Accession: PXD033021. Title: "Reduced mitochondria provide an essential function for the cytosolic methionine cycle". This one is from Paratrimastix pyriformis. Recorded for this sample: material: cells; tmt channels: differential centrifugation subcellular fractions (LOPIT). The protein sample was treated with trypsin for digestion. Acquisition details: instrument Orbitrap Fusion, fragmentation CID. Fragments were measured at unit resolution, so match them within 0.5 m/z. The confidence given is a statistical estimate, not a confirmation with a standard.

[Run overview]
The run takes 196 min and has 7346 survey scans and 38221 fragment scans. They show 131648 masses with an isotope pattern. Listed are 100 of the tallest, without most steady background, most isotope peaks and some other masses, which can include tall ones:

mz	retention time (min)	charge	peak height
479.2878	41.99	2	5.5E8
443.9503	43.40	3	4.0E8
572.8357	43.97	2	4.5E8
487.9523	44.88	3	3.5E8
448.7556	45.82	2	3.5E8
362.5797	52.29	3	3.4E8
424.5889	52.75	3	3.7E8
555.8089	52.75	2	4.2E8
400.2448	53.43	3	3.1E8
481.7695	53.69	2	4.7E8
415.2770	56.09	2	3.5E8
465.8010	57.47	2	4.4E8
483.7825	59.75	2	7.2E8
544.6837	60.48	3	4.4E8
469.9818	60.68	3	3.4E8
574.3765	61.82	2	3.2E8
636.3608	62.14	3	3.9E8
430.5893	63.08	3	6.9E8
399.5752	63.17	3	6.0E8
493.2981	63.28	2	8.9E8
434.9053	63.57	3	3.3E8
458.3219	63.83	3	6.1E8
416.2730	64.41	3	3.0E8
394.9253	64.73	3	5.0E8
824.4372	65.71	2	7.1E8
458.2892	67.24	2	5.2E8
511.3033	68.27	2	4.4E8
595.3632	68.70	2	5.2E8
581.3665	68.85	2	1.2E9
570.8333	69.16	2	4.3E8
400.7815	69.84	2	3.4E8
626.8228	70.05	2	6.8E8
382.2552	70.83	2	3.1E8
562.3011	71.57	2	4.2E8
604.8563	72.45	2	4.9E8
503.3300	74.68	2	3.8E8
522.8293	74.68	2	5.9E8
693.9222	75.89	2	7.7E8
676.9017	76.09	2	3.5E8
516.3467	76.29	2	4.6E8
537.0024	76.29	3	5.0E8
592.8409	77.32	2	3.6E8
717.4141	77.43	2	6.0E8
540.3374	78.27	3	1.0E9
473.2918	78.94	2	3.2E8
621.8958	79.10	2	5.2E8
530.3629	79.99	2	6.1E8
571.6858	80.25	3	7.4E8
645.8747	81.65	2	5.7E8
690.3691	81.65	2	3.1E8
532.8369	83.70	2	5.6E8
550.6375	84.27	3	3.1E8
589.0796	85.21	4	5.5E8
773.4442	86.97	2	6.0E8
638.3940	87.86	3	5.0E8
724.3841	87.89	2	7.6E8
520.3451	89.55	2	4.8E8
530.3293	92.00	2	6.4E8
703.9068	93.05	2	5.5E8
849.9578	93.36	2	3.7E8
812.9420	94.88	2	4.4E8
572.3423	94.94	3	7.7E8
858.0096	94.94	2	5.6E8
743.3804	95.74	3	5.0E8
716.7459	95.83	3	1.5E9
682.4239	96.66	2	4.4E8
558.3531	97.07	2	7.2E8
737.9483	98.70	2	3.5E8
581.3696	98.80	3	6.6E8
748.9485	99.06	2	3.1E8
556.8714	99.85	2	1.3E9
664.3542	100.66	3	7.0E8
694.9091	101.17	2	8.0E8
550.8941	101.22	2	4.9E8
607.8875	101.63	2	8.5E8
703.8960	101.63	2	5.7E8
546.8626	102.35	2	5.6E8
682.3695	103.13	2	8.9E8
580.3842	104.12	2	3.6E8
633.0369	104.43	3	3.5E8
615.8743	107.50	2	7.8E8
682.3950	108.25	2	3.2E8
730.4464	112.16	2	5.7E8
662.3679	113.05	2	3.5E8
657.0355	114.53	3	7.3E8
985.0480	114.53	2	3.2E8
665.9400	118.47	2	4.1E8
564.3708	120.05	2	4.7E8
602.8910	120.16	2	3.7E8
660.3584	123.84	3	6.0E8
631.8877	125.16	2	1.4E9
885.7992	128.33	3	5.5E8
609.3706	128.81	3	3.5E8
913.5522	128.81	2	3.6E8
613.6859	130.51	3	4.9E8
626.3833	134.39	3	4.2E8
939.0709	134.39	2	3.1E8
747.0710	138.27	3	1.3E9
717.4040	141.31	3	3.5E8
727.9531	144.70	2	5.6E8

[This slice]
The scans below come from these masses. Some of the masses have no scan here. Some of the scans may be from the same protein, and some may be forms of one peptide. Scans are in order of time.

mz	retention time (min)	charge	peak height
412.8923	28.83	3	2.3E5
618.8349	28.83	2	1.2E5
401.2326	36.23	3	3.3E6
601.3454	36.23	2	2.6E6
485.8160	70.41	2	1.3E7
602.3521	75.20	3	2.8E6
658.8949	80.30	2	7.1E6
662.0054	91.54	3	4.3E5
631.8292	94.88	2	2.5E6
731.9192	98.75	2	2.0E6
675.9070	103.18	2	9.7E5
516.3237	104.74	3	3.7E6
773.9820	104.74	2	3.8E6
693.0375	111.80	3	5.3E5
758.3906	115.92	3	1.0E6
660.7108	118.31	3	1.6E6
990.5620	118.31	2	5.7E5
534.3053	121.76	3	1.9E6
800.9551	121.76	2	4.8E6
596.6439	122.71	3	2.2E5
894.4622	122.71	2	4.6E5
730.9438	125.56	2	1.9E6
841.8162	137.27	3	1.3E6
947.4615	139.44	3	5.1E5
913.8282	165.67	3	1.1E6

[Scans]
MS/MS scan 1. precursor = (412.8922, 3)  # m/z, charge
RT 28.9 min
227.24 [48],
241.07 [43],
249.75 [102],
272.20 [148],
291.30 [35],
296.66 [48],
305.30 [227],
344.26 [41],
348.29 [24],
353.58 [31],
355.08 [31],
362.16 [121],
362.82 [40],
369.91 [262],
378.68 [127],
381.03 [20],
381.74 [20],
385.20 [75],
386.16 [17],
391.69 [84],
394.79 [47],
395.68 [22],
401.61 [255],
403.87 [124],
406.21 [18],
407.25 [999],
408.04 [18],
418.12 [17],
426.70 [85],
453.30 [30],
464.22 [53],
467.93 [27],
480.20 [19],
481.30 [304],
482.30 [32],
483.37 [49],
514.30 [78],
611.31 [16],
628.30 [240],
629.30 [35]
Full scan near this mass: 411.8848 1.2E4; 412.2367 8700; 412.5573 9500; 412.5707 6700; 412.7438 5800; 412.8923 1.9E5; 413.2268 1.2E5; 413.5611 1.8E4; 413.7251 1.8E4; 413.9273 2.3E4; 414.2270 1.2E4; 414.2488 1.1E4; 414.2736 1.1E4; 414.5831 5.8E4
Identified fragments: 272.20 = y2 +PR; 385.20 = y3 +I; 514.30 = y4 +E; 628.30 = y5 +N; 378.68 = y6 2+ +Q; 344.26 = b1 +[TMT6plex]-N; 481.30 = b2 +H; 305.30 = b3 2+ +Q; 362.16 = b4 2+ +N; 426.70 = b5 2+ +E; 483.37 = b6 2+ +I; 369.91 = y6-H2O 2+; 464.22 = b2-NH3; 453.30 = a2; 407.25 = parent-H2O 3+; 386.16 = y3 M+1; 482.30 = b2 M+1; 629.30 = y5 M+1
Interpretation: [TMT6plex]-NHQNEIPR (secure)
Source protein: Uncharacterized protein (PAPYR_8901, A0ABQ8U9L5)

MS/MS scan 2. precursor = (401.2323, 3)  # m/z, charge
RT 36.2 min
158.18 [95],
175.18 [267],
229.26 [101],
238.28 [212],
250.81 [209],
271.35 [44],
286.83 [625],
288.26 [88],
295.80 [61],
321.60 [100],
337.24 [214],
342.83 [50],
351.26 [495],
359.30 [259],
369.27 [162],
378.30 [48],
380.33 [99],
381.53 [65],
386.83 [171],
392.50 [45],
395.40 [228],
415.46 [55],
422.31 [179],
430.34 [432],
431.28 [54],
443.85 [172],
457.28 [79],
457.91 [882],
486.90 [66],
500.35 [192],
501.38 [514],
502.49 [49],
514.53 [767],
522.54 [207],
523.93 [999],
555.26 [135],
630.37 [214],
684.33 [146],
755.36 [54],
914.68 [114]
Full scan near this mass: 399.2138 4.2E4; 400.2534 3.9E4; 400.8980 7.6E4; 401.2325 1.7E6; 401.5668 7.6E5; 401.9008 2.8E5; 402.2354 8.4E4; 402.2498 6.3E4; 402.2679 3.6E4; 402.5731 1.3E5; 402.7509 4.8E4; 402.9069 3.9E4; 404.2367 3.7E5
Identified fragments: 175.18 = y1 +R; 288.26 = y2 +L; 359.30 = y3 +A; 430.34 = y4 +A; 501.38 = y5 +A; 630.37 = y6 +E; 457.28 = b2 +[TMT6plex]-AR; 229.26 = b2 2+; 286.83 = b3 2+ +D; 351.26 = b4 2+ +E; 386.83 = b5 2+ +A; 422.31 = b6 2+ +A; 914.68 = b7 +A; 457.91 = b7 2+; 514.53 = b8 2+ +L; 158.18 = y1-NH3; 271.35 = y2-NH3; 555.26 = b3-NH3; 755.36 = b5-NH3; 395.40 = parent-H2O 3+; 431.28 = y4 M+1; 502.49 = y5 M+1
Interpretation: [TMT6plex]-ARDEAAALR (secure)
Source protein: DNA polymerase phi (PAPYR_5822, A0ABQ8UJM9)

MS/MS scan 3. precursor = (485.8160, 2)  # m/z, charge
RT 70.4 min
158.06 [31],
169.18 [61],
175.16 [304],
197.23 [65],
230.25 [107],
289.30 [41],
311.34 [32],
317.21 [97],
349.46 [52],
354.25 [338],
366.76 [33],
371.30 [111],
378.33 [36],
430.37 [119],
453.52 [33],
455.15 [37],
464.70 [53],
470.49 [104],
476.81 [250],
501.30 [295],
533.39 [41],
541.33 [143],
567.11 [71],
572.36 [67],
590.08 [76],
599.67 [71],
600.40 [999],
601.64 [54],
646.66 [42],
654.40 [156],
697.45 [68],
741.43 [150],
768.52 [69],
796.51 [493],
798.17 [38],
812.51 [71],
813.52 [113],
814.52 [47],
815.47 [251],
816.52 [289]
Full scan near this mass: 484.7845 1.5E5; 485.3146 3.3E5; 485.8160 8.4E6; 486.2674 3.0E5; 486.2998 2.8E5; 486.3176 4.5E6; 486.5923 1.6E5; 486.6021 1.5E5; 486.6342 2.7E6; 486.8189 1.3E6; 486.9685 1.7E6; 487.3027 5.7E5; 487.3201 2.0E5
Identified fragments: 175.16 = y1 +R; 371.30 = y3 +PV; 470.49 = y4 +V; 541.33 = y5 +A; 654.40 = y6 +L; 317.21 = b1 +[TMT6plex]-S; 430.37 = b2 +L; 501.30 = b3 +A; 600.40 = b4 +V; 697.45 = b5 +P; 796.51 = b6 +V; 158.06 = y1-NH3; 354.25 = y3-NH3; 289.30 = a1; 572.36 = a4; 768.52 = a6; 476.81 = parent-H2O 2+
Interpretation: [TMT6plex]-SLAVPVR (secure)
Source protein: DNA polymerase phi (PAPYR_5822, A0ABQ8UJM9)

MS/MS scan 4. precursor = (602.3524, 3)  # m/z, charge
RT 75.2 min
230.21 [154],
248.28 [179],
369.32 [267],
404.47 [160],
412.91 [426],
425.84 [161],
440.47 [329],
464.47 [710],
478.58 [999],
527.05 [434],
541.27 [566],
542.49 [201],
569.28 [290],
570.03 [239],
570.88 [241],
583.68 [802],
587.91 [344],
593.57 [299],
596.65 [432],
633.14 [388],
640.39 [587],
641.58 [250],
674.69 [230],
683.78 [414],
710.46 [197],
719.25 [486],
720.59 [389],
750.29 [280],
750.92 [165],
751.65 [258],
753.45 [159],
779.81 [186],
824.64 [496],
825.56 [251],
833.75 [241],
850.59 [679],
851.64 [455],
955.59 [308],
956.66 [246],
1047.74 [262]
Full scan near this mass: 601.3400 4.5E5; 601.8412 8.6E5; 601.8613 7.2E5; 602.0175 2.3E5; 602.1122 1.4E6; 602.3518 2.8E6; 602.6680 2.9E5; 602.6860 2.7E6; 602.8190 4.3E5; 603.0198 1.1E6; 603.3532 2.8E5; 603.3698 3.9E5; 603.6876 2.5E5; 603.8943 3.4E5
Identified fragments: 369.32 = y3 +PPR; 440.47 = y4 +A; 541.27 = y5 +T; 640.39 = y6 +V; 753.45 = y7 +I; 850.59 = y8 +P; 425.84 = y8 2+; 824.64 = b6; 412.91 = b6 2+; 955.59 = b7 +M; 478.58 = b7 2+; 527.05 = b8 2+ +P; 583.68 = b9 2+ +I; 633.14 = b10 2+ +V; 683.78 = b11 2+ +T; 719.25 = b12 2+ +A; 674.69 = b11-H2O 2+; 596.65 = parent-H2O 3+; 641.58 = y6 M+1; 825.56 = b6 M+1; 851.64 = y8 M+1
Interpretation: [TMT6plex]-RVPGQGMPIVTAPPR (secure)
Source protein: Heat shock protein 40 (PAPYR_1855, A0ABQ8USC3)

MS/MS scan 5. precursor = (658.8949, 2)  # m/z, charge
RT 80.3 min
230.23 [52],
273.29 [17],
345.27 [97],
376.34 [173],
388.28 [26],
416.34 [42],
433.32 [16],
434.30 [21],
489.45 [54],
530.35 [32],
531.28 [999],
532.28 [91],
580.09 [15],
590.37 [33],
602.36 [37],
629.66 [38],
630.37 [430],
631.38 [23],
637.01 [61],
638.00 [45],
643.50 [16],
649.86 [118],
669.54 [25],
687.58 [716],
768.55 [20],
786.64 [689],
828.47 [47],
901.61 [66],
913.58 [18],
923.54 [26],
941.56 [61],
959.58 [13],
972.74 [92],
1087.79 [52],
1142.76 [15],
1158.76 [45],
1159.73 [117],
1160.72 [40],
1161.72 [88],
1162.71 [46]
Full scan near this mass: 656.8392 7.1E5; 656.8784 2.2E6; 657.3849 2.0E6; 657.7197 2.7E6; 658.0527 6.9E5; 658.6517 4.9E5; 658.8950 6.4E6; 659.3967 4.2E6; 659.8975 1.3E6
Identified fragments: 376.34 = y1 +K[TMT6plex]; 489.45 = y2 +I; 590.37 = y3 +T; 687.58 = y4 +P; 786.64 = y5 +V; 901.61 = y6 +D; 972.74 = y7 +A; 345.27 = b1 +[TMT6plex]-D; 416.34 = b2 +A; 531.28 = b3 +D; 630.37 = b4 +V; 828.47 = b6 +PT; 941.56 = b7 +I; 669.54 = y4-H2O; 768.55 = y5-H2O; 923.54 = b7-H2O; 388.28 = a2; 602.36 = a4; 649.86 = parent-H2O 2+; 532.28 = b3 M+1; 631.38 = b4 M+1
Interpretation: [TMT6plex]-DADVPTIK[TMT6plex] (secure)
Source protein: Heat shock protein 40 (PAPYR_1855, A0ABQ8USC3)

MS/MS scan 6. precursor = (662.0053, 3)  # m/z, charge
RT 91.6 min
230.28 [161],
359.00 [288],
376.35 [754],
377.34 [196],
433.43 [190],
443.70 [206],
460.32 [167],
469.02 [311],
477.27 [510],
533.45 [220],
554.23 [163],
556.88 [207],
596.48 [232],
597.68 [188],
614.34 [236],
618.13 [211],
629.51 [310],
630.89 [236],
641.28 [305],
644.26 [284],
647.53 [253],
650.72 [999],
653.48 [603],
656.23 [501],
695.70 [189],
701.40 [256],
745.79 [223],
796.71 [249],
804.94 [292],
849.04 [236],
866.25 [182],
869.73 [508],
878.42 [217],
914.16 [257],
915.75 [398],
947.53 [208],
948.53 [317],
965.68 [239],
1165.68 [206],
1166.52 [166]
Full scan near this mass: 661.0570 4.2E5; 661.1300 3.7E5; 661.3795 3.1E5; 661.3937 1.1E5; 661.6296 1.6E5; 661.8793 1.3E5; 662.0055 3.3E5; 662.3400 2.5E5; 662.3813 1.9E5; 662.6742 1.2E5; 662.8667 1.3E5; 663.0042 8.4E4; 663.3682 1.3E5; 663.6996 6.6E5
Identified fragments: 376.35 = y1 +K[TMT6plex]; 477.27 = y2 +T; 614.34 = y3 +H; 701.40 = y4 +S; 433.43 = b5 2+; 469.02 = b6 2+ +A; 533.45 = b7 2+ +E; 804.94 = b12 2+; 460.32 = y6 2+ or y2-NH3; 745.79 = b11-NH3 2+ or b11-H2O 2+; 656.23 = parent-H2O 3+; 377.34 = y1 M+1
Interpretation: [TMT6plex]-C[Carbamidomethyl]FEQAAEAFSHTK[TMT6plex] (probable)
Source protein: Uncharacterized protein (PAPYR_8901, A0ABQ8U9L5)

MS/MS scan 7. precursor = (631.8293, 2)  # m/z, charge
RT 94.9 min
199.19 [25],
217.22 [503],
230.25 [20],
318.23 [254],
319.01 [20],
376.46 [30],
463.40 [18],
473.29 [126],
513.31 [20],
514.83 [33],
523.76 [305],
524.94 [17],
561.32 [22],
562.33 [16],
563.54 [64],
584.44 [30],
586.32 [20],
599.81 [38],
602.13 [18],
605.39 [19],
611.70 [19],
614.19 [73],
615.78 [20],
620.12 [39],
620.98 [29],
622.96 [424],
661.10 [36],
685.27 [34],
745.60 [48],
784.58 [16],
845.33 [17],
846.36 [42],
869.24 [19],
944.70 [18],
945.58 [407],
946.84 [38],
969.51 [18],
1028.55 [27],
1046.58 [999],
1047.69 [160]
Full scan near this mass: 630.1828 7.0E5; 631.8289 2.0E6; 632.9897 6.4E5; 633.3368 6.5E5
Identified fragments: 217.22 = y2 +PT; 318.23 = y3 +T; 945.58 = b7; 1046.58 = b8 +T; 199.19 = y2-H2O; 513.31 = b3-H2O; 1028.55 = b8-H2O; 622.96 = parent-H2O 2+; 1047.69 = b8 M+1
Interpretation: [TMT6plex]-AVMEDAVTPT (favoured)
Source protein: Proteasome subunit alpha type (PAPYR_3593, A0ABQ8US79), if the peptide is right

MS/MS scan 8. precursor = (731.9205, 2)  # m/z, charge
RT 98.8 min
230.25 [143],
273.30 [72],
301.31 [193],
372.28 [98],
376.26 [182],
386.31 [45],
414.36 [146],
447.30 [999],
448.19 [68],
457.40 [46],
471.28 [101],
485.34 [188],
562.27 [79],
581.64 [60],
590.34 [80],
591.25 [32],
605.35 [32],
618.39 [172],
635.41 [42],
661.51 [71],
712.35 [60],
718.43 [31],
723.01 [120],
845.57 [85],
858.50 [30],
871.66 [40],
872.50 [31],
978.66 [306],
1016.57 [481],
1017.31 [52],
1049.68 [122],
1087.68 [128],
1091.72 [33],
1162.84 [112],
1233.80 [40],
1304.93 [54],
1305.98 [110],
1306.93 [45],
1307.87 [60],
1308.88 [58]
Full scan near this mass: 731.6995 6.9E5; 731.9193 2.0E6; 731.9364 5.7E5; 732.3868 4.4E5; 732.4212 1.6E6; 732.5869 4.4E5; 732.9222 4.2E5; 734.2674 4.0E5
Identified fragments: 376.26 = y1 +K[TMT6plex]; 447.30 = y2 +A; 562.27 = y3 +D; 845.57 = y6 +DPA; 1049.68 = y8 +GF; 1162.84 = y9 +L; 301.31 = b1 +[TMT6plex]-A; 414.36 = b2 +L; 471.28 = b3 +G; 618.39 = b4 +F; 1016.57 = b8; 1087.68 = b9 +A; 712.35 = y5-H2O; 273.30 = a1; 386.31 = a2; 590.34 = a4; 723.01 = parent-H2O 2+; 448.19 = y2 M+1
Interpretation: [TMT6plex]-ALGFDPADAK[TMT6plex] (secure)
Source protein: Calmodulin A (PAPYR_734, A0ABQ8UX78)

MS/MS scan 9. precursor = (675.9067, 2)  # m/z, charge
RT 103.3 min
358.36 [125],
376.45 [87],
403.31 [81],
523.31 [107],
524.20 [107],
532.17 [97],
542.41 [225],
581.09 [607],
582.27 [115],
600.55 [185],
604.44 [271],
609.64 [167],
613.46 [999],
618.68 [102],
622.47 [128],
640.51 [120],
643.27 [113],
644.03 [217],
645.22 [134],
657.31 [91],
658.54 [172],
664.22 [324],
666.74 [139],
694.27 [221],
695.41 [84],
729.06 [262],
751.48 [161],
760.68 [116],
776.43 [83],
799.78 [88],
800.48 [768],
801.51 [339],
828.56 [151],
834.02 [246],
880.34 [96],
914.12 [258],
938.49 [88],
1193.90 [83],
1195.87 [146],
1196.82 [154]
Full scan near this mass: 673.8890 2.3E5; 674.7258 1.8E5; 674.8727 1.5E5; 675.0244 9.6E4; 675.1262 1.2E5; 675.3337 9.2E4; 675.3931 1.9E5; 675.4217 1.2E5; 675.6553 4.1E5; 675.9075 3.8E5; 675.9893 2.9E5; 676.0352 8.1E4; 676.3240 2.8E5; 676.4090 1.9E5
Identified fragments: 523.31 = y2 +FK[TMT6plex]; 622.47 = y3 +V; 751.48 = y4 +E; 880.34 = y5 +E; 600.55 = b4; 828.56 = b6 +EV; 604.44 = y3-H2O; 358.36 = b2 or y1-H2O; 376.45 = y1 or y4 2+
Interpretation: [TMT6plex]-GALEEVFK[TMT6plex] (secure)
Source protein: DNA polymerase phi (PAPYR_5822, A0ABQ8UJM9)

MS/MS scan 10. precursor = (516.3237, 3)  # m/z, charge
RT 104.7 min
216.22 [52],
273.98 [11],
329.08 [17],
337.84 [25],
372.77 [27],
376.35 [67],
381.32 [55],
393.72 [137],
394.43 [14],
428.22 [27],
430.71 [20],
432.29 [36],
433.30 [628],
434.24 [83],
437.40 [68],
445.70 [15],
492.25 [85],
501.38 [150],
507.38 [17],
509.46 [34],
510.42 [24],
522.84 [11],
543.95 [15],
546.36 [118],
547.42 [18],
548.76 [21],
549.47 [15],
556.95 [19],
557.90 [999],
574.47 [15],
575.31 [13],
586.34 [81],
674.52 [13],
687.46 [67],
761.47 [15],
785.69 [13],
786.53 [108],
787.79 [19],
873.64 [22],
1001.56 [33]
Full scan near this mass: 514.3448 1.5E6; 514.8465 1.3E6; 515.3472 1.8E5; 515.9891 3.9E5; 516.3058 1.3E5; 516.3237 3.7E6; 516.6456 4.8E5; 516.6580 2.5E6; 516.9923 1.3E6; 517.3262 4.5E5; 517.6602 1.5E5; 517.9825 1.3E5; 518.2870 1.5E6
Identified fragments: 376.35 = y1 +K[TMT6plex]; 433.30 = y2 +G; 546.36 = y3 +L; 337.84 = y4 2+ +Q; 761.47 = y5 +S; 381.32 = y5 2+; 687.46 = b5; 786.53 = b6 +V; 393.72 = b6 2+; 873.64 = b7 +S; 437.40 = b7 2+; 1001.56 = b8 +Q; 501.38 = b8 2+; 557.90 = b9 2+ +L; 586.34 = b10 2+ +G; 428.22 = b7-H2O 2+; 492.25 = b8-H2O 2+; 434.24 = y2 M+1; 547.42 = y3 M+1
Interpretation: [TMT6plex]-LSSGLVSQLGK[TMT6plex] (secure)
Source protein: DNA polymerase phi (PAPYR_5822, A0ABQ8UJM9)

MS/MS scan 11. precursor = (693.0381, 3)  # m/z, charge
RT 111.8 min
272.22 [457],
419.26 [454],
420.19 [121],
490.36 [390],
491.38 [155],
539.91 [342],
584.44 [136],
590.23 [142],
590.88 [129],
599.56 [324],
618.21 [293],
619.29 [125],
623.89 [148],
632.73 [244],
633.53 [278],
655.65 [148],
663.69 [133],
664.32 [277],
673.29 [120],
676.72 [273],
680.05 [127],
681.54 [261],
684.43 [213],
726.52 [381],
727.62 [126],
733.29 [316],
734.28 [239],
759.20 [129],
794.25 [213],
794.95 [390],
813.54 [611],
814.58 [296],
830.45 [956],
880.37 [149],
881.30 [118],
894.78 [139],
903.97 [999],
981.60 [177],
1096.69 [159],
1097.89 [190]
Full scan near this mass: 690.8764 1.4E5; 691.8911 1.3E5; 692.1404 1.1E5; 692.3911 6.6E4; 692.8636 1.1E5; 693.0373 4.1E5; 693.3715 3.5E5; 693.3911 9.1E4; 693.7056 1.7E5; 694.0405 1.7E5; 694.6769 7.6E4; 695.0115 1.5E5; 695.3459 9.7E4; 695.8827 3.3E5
Identified fragments: 272.22 = y2 +PR; 419.26 = y3 +M[Oxidation]; 490.36 = y4 +A; 618.21 = y6 +GA; 733.29 = y7 +D; 880.37 = y8 +F; 981.60 = y9 +T; 632.73 = y12 2+ +PSV; 676.72 = y13 2+ +S; 726.52 = b5; 813.54 = b6 +S; 1096.69 = b9 +PSV; 599.56 = b10 2+ +T; 673.29 = b11 2+ +F; 759.20 = b13 2+ +DG; 830.45 = b15 2+ +AA; 623.89 = y12-H2O 2+; 539.91 = b9-H2O 2+; 584.44 = b3 or y11 2+; 420.19 = y3 M+1; 619.29 = y6 M+1; 727.62 = b5 M+1; 814.58 = b6 M+1
Interpretation: [TMT6plex]-LLQAASPSVTFDGAAM[Oxidation]PR (secure)
Source protein: DNA polymerase phi (PAPYR_5822, A0ABQ8UJM9)

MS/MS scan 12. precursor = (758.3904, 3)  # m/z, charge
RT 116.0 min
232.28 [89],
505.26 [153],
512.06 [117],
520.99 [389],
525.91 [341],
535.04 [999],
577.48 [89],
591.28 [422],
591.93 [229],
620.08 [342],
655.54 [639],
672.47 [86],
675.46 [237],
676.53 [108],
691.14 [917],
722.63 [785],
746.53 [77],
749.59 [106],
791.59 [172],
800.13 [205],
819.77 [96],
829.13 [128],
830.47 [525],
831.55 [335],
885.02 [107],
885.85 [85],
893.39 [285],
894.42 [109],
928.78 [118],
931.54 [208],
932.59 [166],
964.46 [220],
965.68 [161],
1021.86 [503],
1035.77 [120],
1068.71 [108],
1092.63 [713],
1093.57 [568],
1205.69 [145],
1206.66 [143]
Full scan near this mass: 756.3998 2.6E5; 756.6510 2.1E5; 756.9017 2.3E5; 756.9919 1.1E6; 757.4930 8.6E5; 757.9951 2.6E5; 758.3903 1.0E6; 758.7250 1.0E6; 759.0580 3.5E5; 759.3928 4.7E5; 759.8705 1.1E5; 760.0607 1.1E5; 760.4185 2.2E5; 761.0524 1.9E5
Identified fragments: 232.28 = y2 +GR; 505.26 = y5 +SAD; 675.46 = y7 +GL; 893.39 = y9 +MS; 964.46 = y10 +A; 1092.63 = y12 +GA; 1205.69 = y13 +I; 722.63 = y15 2+ +TH; 830.47 = b5; 931.54 = b6 +T; 1068.71 = b7 +H; 535.04 = b7 2+; 591.28 = b8 2+ +I; 620.08 = b9 2+ +G; 655.54 = b10 2+ +A; 691.14 = b11 2+ +A; 800.13 = b13 2+ +MS; 885.02 = b15 2+ +GL; 928.78 = b16 2+ +S; 1021.86 = b18 2+ +AD; 676.53 = y7 M+1; 831.55 = b5 M+1; 894.42 = y9 M+1; 1093.57 = y12 M+1
Interpretation: [TMT6plex]-IMQIDTHIGAAMSGLSADGR (secure)
Source protein: Proteasome subunit alpha type (PAPYR_3593, A0ABQ8US79)

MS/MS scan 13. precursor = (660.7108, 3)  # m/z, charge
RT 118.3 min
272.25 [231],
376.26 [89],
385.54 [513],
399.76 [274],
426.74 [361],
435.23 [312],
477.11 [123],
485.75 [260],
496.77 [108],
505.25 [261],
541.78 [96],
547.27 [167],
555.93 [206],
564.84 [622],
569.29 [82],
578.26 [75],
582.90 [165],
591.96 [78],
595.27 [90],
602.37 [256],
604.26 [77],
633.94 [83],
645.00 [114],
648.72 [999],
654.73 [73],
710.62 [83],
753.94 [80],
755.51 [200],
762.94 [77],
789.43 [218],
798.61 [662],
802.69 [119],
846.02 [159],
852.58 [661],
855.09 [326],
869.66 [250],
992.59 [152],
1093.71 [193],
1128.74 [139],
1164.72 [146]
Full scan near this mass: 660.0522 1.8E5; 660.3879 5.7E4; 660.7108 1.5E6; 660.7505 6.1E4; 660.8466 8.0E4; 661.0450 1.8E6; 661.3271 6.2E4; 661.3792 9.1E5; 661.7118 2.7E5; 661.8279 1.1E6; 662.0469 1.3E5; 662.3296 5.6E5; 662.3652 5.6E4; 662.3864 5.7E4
Identified fragments: 272.25 = y2 +PR; 385.54 = y3 +L; 755.51 = y7; 852.58 = y8 +P; 426.74 = y8 2+; 591.96 = y12 2+; 602.37 = b3 +[TMT6plex]-VIC[Carbamidomethyl]; 869.66 = b6 +PVA; 1128.74 = b9 +TGT; 564.84 = b9 2+; 762.94 = b13 2+; 855.09 = b15 2+ +AL; 1093.71 = y11-H2O; 1164.72 = y12-H2O; 582.90 = y12-H2O 2+; 555.93 = b9-H2O 2+; 604.26 = b10-H2O 2+; 753.94 = b13-H2O 2+; 789.43 = b14-H2O 2+; 846.02 = b15-H2O 2+; 798.61 = b5 or b14 2+; 654.73 = parent-H2O 3+
Interpretation: [TMT6plex]-VIC[Carbamidomethyl]PVATGTPGELALPR (secure)
Source protein: 2'-5' RNA ligase (PAPYR_8858, A0ABQ8UF59)

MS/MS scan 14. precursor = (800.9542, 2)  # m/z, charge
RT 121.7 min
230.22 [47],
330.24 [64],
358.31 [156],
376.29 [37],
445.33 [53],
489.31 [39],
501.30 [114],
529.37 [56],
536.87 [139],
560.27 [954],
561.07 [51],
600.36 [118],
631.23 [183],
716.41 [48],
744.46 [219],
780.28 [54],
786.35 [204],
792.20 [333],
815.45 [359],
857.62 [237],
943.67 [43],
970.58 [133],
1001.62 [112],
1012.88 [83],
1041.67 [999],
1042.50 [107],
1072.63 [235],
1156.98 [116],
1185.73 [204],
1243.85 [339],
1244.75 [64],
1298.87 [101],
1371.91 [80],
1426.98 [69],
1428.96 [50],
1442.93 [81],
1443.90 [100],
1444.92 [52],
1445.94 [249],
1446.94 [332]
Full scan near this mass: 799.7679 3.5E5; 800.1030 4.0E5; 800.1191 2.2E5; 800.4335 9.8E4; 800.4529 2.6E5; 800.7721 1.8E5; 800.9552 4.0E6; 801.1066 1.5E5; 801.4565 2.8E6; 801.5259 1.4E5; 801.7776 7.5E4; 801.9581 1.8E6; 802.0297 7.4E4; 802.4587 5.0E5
Identified fragments: 529.37 = y4; 600.36 = y5 +A; 786.35 = y6 +W; 857.62 = y7 +A; 970.58 = y8 +L; 1041.67 = y9 +A; 1156.98 = y10 +D; 1243.85 = y11 +S; 358.31 = b1 +[TMT6plex]-Q; 445.33 = b2 +S; 560.27 = b3 +D; 631.23 = b4 +A; 744.46 = b5 +L; 815.45 = b6 +A; 1001.62 = b7 +W; 1072.63 = b8 +A; 1185.73 = b9 +L; 1298.87 = b10 +I; 1426.98 = b11 +Q; 330.24 = a1; 716.41 = a5; 792.20 = parent-H2O 2+; 561.07 = b3 M+1; 1042.50 = y9 M+1; 1244.75 = y11 M+1
Interpretation: [TMT6plex]-QSDALAWALIQR (secure)
Source protein: DNA polymerase phi (PAPYR_5822, A0ABQ8UJM9)

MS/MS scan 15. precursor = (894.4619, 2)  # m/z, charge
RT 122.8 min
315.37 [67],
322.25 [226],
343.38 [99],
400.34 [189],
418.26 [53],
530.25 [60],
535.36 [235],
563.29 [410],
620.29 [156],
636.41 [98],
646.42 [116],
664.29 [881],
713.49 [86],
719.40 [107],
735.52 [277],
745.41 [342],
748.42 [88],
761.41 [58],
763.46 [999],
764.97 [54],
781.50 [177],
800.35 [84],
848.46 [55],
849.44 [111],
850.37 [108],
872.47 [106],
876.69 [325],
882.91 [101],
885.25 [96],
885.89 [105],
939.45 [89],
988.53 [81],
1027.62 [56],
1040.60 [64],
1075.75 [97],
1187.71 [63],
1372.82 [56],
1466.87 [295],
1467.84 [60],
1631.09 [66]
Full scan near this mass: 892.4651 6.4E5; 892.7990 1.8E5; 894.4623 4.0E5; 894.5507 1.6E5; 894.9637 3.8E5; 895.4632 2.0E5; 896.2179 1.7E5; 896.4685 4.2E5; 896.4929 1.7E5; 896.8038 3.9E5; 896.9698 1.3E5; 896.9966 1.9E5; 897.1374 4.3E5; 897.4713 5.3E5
Identified fragments: 322.25 = y2 +FR; 713.49 = y5 +IYD; 939.45 = y7 +PE; 1040.60 = y8 +T; 1187.71 = y9 +F; 1372.82 = y11 +NA; 530.25 = b3 +[TMT6plex]-SVN; 748.42 = b5 +AF; 849.44 = b6 +T; 1075.75 = b8 +PE; 1466.87 = b11 +IYD; 885.25 = parent-H2O 2+; 1467.84 = b11 M+1
Interpretation: [TMT6plex]-SVNAFTPEIYDFR (secure)
Source protein: Centrosomal protein CEP41 (PAPYR_1121, A0ABQ8UTL1)

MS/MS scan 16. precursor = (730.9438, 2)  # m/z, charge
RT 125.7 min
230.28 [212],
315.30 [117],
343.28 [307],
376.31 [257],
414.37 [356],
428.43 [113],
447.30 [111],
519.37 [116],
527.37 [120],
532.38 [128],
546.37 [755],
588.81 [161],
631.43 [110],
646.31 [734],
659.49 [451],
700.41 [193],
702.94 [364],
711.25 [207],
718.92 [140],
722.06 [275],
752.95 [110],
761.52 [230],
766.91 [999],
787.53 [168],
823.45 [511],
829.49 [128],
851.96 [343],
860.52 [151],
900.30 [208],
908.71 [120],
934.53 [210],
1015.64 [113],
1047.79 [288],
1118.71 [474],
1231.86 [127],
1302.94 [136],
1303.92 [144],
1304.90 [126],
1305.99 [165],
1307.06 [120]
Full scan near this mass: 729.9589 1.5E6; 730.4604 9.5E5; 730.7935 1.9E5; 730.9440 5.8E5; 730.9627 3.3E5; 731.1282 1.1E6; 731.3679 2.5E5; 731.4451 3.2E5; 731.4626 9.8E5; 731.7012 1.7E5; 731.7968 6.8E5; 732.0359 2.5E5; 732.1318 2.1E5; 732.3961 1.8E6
Identified fragments: 934.53 = y8; 1047.79 = y9 +I; 1118.71 = y10 +A; 343.28 = b1 +[TMT6plex]-I; 414.37 = b2 +A; 527.37 = b3 +I; 315.30 = a1; 722.06 = parent-H2O 2+
Interpretation: [TMT6plex]-IAIQQLGSVFR (probable)
Source protein: Calmodulin A (PAPYR_734, A0ABQ8UX78)

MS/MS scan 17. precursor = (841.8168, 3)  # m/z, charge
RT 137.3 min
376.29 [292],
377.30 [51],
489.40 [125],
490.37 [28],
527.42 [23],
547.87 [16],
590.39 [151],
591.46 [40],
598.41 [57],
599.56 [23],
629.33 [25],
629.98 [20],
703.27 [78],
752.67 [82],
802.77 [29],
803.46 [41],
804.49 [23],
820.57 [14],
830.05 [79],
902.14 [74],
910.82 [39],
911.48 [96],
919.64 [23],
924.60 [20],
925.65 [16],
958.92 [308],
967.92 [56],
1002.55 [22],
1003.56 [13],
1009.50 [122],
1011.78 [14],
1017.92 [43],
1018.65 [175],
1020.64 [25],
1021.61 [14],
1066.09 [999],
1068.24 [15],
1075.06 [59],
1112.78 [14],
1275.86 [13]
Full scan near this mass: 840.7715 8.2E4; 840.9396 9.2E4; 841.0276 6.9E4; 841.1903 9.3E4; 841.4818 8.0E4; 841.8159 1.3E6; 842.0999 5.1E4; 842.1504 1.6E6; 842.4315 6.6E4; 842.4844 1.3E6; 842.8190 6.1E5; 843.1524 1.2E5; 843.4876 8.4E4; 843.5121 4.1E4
Identified fragments: 376.29 = y1 +K[TMT6plex]; 489.40 = y2 +I; 590.39 = y3 +T; 919.64 = y6 +DTL; 1020.64 = y7 +T; 527.42 = b3 +[TMT6plex]-LAL; 598.41 = b4 +A; 924.60 = b8; 752.67 = b13 2+; 911.48 = b16 2+ +TDT; 1002.55 = y7-H2O; 629.33 = b11-H2O 2+; 902.14 = b16-H2O 2+; 958.92 = b17-H2O 2+; 1009.50 = b18-H2O 2+ or b18-NH3 2+; 377.30 = y1 M+1; 490.37 = y2 M+1; 591.46 = y3 M+1; 599.56 = b4 M+1; 1003.56 = y7-H2O M+1; 1021.61 = y7 M+1
Interpretation: [TMT6plex]-LALAPTGASTYEVTDTLTIK[TMT6plex] (secure)
Source protein: Heat shock protein 40 (PAPYR_1855, A0ABQ8USC3)

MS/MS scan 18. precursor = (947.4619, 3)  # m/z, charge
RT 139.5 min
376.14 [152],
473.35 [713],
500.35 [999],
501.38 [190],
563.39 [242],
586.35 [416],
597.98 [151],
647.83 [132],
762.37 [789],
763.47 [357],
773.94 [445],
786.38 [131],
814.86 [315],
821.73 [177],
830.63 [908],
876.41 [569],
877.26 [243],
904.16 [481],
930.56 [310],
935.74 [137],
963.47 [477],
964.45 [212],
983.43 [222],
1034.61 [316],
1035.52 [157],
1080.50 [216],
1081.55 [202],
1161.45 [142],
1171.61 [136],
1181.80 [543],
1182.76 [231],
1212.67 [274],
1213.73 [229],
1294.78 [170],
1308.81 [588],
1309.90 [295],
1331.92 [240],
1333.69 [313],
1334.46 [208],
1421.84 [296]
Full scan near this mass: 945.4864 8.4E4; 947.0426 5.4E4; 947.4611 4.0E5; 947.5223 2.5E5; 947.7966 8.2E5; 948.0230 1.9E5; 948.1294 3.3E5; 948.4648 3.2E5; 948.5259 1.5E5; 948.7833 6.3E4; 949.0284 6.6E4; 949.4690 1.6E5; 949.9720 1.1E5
Identified fragments: 762.37 = y6; 876.41 = y7 +N; 963.47 = y8 +S; 1034.61 = y9 +A; 1294.78 = y11 +IF; 647.83 = y11 2+; 786.38 = y14 2+ +GGY; 814.86 = y15 2+ +G; 1212.67 = b11; 773.94 = b15 2+; 830.63 = b16 2+ +I; 904.16 = b17 2+ +F; 983.43 = b19 2+ +AS; 1333.69 = b25 2+; 821.73 = b16-H2O 2+; 930.56 = b18-H2O 2+; 473.35 = a3; 763.47 = y6 M+1; 877.26 = y7 M+1; 964.45 = y8 M+1; 1035.52 = y9 M+1; 1213.73 = b11 M+1
Interpretation: [TMT6plex]-N[Deamidated]GVPDGNGGTIGGGYIFASNPDEVFR (uncertain); [TMT6plex]-NGVPDGN[Deamidated]GGTIGGGYIFASNPDEVFR (outside chance)
Source protein: Heat shock protein 40 (PAPYR_1855, A0ABQ8USC3)

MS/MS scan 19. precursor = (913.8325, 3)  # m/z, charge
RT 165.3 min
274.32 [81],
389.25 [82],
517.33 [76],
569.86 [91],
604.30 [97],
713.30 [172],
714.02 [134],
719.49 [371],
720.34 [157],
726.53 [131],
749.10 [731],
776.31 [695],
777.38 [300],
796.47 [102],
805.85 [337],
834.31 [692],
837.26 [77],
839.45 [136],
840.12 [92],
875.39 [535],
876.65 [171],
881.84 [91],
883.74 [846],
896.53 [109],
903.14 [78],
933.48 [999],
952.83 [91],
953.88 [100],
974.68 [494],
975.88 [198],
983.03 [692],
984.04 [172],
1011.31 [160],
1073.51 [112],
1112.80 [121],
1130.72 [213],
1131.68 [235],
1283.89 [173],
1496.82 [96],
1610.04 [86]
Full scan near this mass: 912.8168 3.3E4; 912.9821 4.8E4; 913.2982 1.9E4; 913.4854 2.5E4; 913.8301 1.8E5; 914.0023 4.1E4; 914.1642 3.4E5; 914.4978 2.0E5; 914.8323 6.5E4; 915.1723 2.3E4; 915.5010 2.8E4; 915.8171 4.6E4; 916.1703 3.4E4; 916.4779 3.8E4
Identified fragments: 274.32 = y2 +VR; 389.25 = y3 +D; 517.33 = y4 +Q; 604.30 = y5 +S; 719.49 = y6 +D; 776.31 = y7 +G; 875.39 = y8 +V; 974.68 = y9 +V; 1073.51 = y10 +V; 1130.72 = y11 +G; 837.26 = y17 2+; 726.53 = b6; 839.45 = b7 +I; 952.83 = b8 +L; 569.86 = b10 2+ +DA; 713.30 = b13 2+ +DDG; 1496.82 = b14 +A; 749.10 = b14 2+; 1610.04 = b15 +L; 805.85 = b15 2+; 834.31 = b16 2+ +G; 883.74 = b17 2+ +V; 933.48 = b18 2+ +V; 983.03 = b19 2+ +V; 1011.31 = b20 2+ +G; 796.47 = b15-H2O 2+; 720.34 = y6 M+1; 777.38 = y7 M+1; 975.88 = y9 M+1
Interpretation: [TMT6plex]-IAIAGAILDADDGALGVVVGDSQDVR (secure)
Source protein: Right handed beta helix domain-containing protein (PAPYR_4269, A0ABQ8UK05)

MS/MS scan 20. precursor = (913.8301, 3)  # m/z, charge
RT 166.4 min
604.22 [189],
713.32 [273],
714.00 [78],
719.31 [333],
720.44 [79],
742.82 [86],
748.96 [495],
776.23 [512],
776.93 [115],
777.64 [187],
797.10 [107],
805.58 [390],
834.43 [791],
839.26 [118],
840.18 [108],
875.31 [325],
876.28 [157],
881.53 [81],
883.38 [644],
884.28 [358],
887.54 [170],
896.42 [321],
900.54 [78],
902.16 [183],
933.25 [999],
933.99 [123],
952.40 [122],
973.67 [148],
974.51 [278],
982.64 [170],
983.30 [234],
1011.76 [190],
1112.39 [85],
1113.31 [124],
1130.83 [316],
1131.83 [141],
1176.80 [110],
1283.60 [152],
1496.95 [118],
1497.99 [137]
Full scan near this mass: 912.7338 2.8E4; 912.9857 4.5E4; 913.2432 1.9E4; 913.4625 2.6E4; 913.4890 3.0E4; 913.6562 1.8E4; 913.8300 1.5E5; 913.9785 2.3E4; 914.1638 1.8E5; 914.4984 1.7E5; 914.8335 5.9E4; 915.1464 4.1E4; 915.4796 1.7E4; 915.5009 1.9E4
Same precursor as scan 19. Recurring here: that scan's b18 2+, b19 2+, y5, y6, y7, y8, y9 and y11.
Identified fragments: 604.22 = y5; 719.31 = y6 +D; 776.23 = y7 +G; 875.31 = y8 +V; 974.51 = y9 +V; 1130.83 = y11 +GV; 839.26 = b7; 952.40 = b8 +L; 713.32 = b13 2+; 1496.95 = b14 +A; 748.96 = b14 2+; 805.58 = b15 2+ +L; 834.43 = b16 2+ +G; 883.38 = b17 2+ +V; 933.25 = b18 2+ +V; 982.64 = b19 2+ +V; 1283.60 = b25 2+; 973.67 = b19-H2O 2+; 1112.39 = b22 2+ or y11-H2O; 720.44 = y6 M+1; 876.28 = y8 M+1; 1131.83 = y11 M+1; 1497.99 = b14 M+1
Interpretation: [TMT6plex]-IAIAGAILDADDGALGVVVGDSQDVR (probable)
Source protein: Right handed beta helix domain-containing protein (PAPYR_4269, A0ABQ8UK05)

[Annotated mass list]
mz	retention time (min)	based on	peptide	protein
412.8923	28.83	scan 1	[TMT6plex]-NHQNEIPR	Uncharacterized protein (A0ABQ8U9L5)
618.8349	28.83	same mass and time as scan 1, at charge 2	[TMT6plex]-NHQNEIPR	Uncharacterized protein (A0ABQ8U9L5)
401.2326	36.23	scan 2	[TMT6plex]-ARDEAAALR	DNA polymerase phi (A0ABQ8UJM9)
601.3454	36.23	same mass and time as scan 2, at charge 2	[TMT6plex]-ARDEAAALR	DNA polymerase phi (A0ABQ8UJM9)
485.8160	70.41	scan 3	[TMT6plex]-SLAVPVR	DNA polymerase phi (A0ABQ8UJM9)
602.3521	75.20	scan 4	[TMT6plex]-RVPGQGMPIVTAPPR	Heat shock protein 40 (A0ABQ8USC3)
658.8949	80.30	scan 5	[TMT6plex]-DADVPTIK[TMT6plex]	Heat shock protein 40 (A0ABQ8USC3)
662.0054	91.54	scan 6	[TMT6plex]-C[Carbamidomethyl]FEQAAEAFSHTK[TMT6plex]	Uncharacterized protein (A0ABQ8U9L5)
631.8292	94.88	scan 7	[TMT6plex]-AVMEDAVTPT (uncertain)	Proteasome subunit alpha type (A0ABQ8US79), if the peptide is right
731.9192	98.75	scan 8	[TMT6plex]-ALGFDPADAK[TMT6plex]	Calmodulin A (A0ABQ8UX78)
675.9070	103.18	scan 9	[TMT6plex]-GALEEVFK[TMT6plex]	DNA polymerase phi (A0ABQ8UJM9)
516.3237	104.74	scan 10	[TMT6plex]-LSSGLVSQLGK[TMT6plex]	DNA polymerase phi (A0ABQ8UJM9)
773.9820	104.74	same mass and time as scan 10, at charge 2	[TMT6plex]-LSSGLVSQLGK[TMT6plex]	DNA polymerase phi (A0ABQ8UJM9)
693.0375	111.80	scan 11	[TMT6plex]-LLQAASPSVTFDGAAM[Oxidation]PR	DNA polymerase phi (A0ABQ8UJM9)
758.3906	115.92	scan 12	[TMT6plex]-IMQIDTHIGAAMSGLSADGR	Proteasome subunit alpha type (A0ABQ8US79)
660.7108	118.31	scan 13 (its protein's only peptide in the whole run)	[TMT6plex]-VIC[Carbamidomethyl]PVATGTPGELALPR	2'-5' RNA ligase (A0ABQ8UF59) (rests on one peptide)
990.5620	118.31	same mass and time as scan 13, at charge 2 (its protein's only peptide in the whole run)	[TMT6plex]-VIC[Carbamidomethyl]PVATGTPGELALPR	2'-5' RNA ligase (A0ABQ8UF59) (rests on one peptide)
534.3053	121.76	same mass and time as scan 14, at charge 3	[TMT6plex]-QSDALAWALIQR	DNA polymerase phi (A0ABQ8UJM9)
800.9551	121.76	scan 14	[TMT6plex]-QSDALAWALIQR	DNA polymerase phi (A0ABQ8UJM9)
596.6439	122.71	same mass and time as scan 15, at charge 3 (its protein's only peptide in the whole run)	[TMT6plex]-SVNAFTPEIYDFR	Centrosomal protein CEP41 (A0ABQ8UTL1) (rests on one peptide)
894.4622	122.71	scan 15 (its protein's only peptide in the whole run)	[TMT6plex]-SVNAFTPEIYDFR	Centrosomal protein CEP41 (A0ABQ8UTL1) (rests on one peptide)
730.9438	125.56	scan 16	[TMT6plex]-IAIQQLGSVFR	Calmodulin A (A0ABQ8UX78)
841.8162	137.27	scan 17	[TMT6plex]-LALAPTGASTYEVTDTLTIK[TMT6plex]	Heat shock protein 40 (A0ABQ8USC3)
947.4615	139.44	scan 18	[TMT6plex]-N[Deamidated]GVPDGNGGTIGGGYIFASNPDEVFR (site uncertain)	Heat shock protein 40 (A0ABQ8USC3)
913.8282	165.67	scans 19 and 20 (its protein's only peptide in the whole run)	[TMT6plex]-IAIAGAILDADDGALGVVVGDSQDVR	Right handed beta helix domain-containing protein (A0ABQ8UK05) (rests on one peptide)

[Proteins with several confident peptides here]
- Scans 1 and 6: 2 peptides of Uncharacterized protein (PAPYR_8901, A0ABQ8U9L5). These scans cover residues 426-446 of its 660 residues.
- Scans 2, 3, 9, 10, 11 and 14: 6 peptides of DNA polymerase phi (PAPYR_5822, A0ABQ8UJM9). These scans cover residues 10-21, 137-145, 401-429, 960-967 and 1101-1107 of its 1411 residues.
- Scans 4, 5, 17 and 18: 4 peptides of Heat shock protein 40 (PAPYR_1855, A0ABQ8USC3). These scans cover residues 12-19, 74-99, 167-186 and 268-282 of its 355 residues.
- Scans 8 and 16: 2 peptides of Calmodulin A (PAPYR_734, A0ABQ8UX78). These scans cover residues 61-81 of its 202 residues.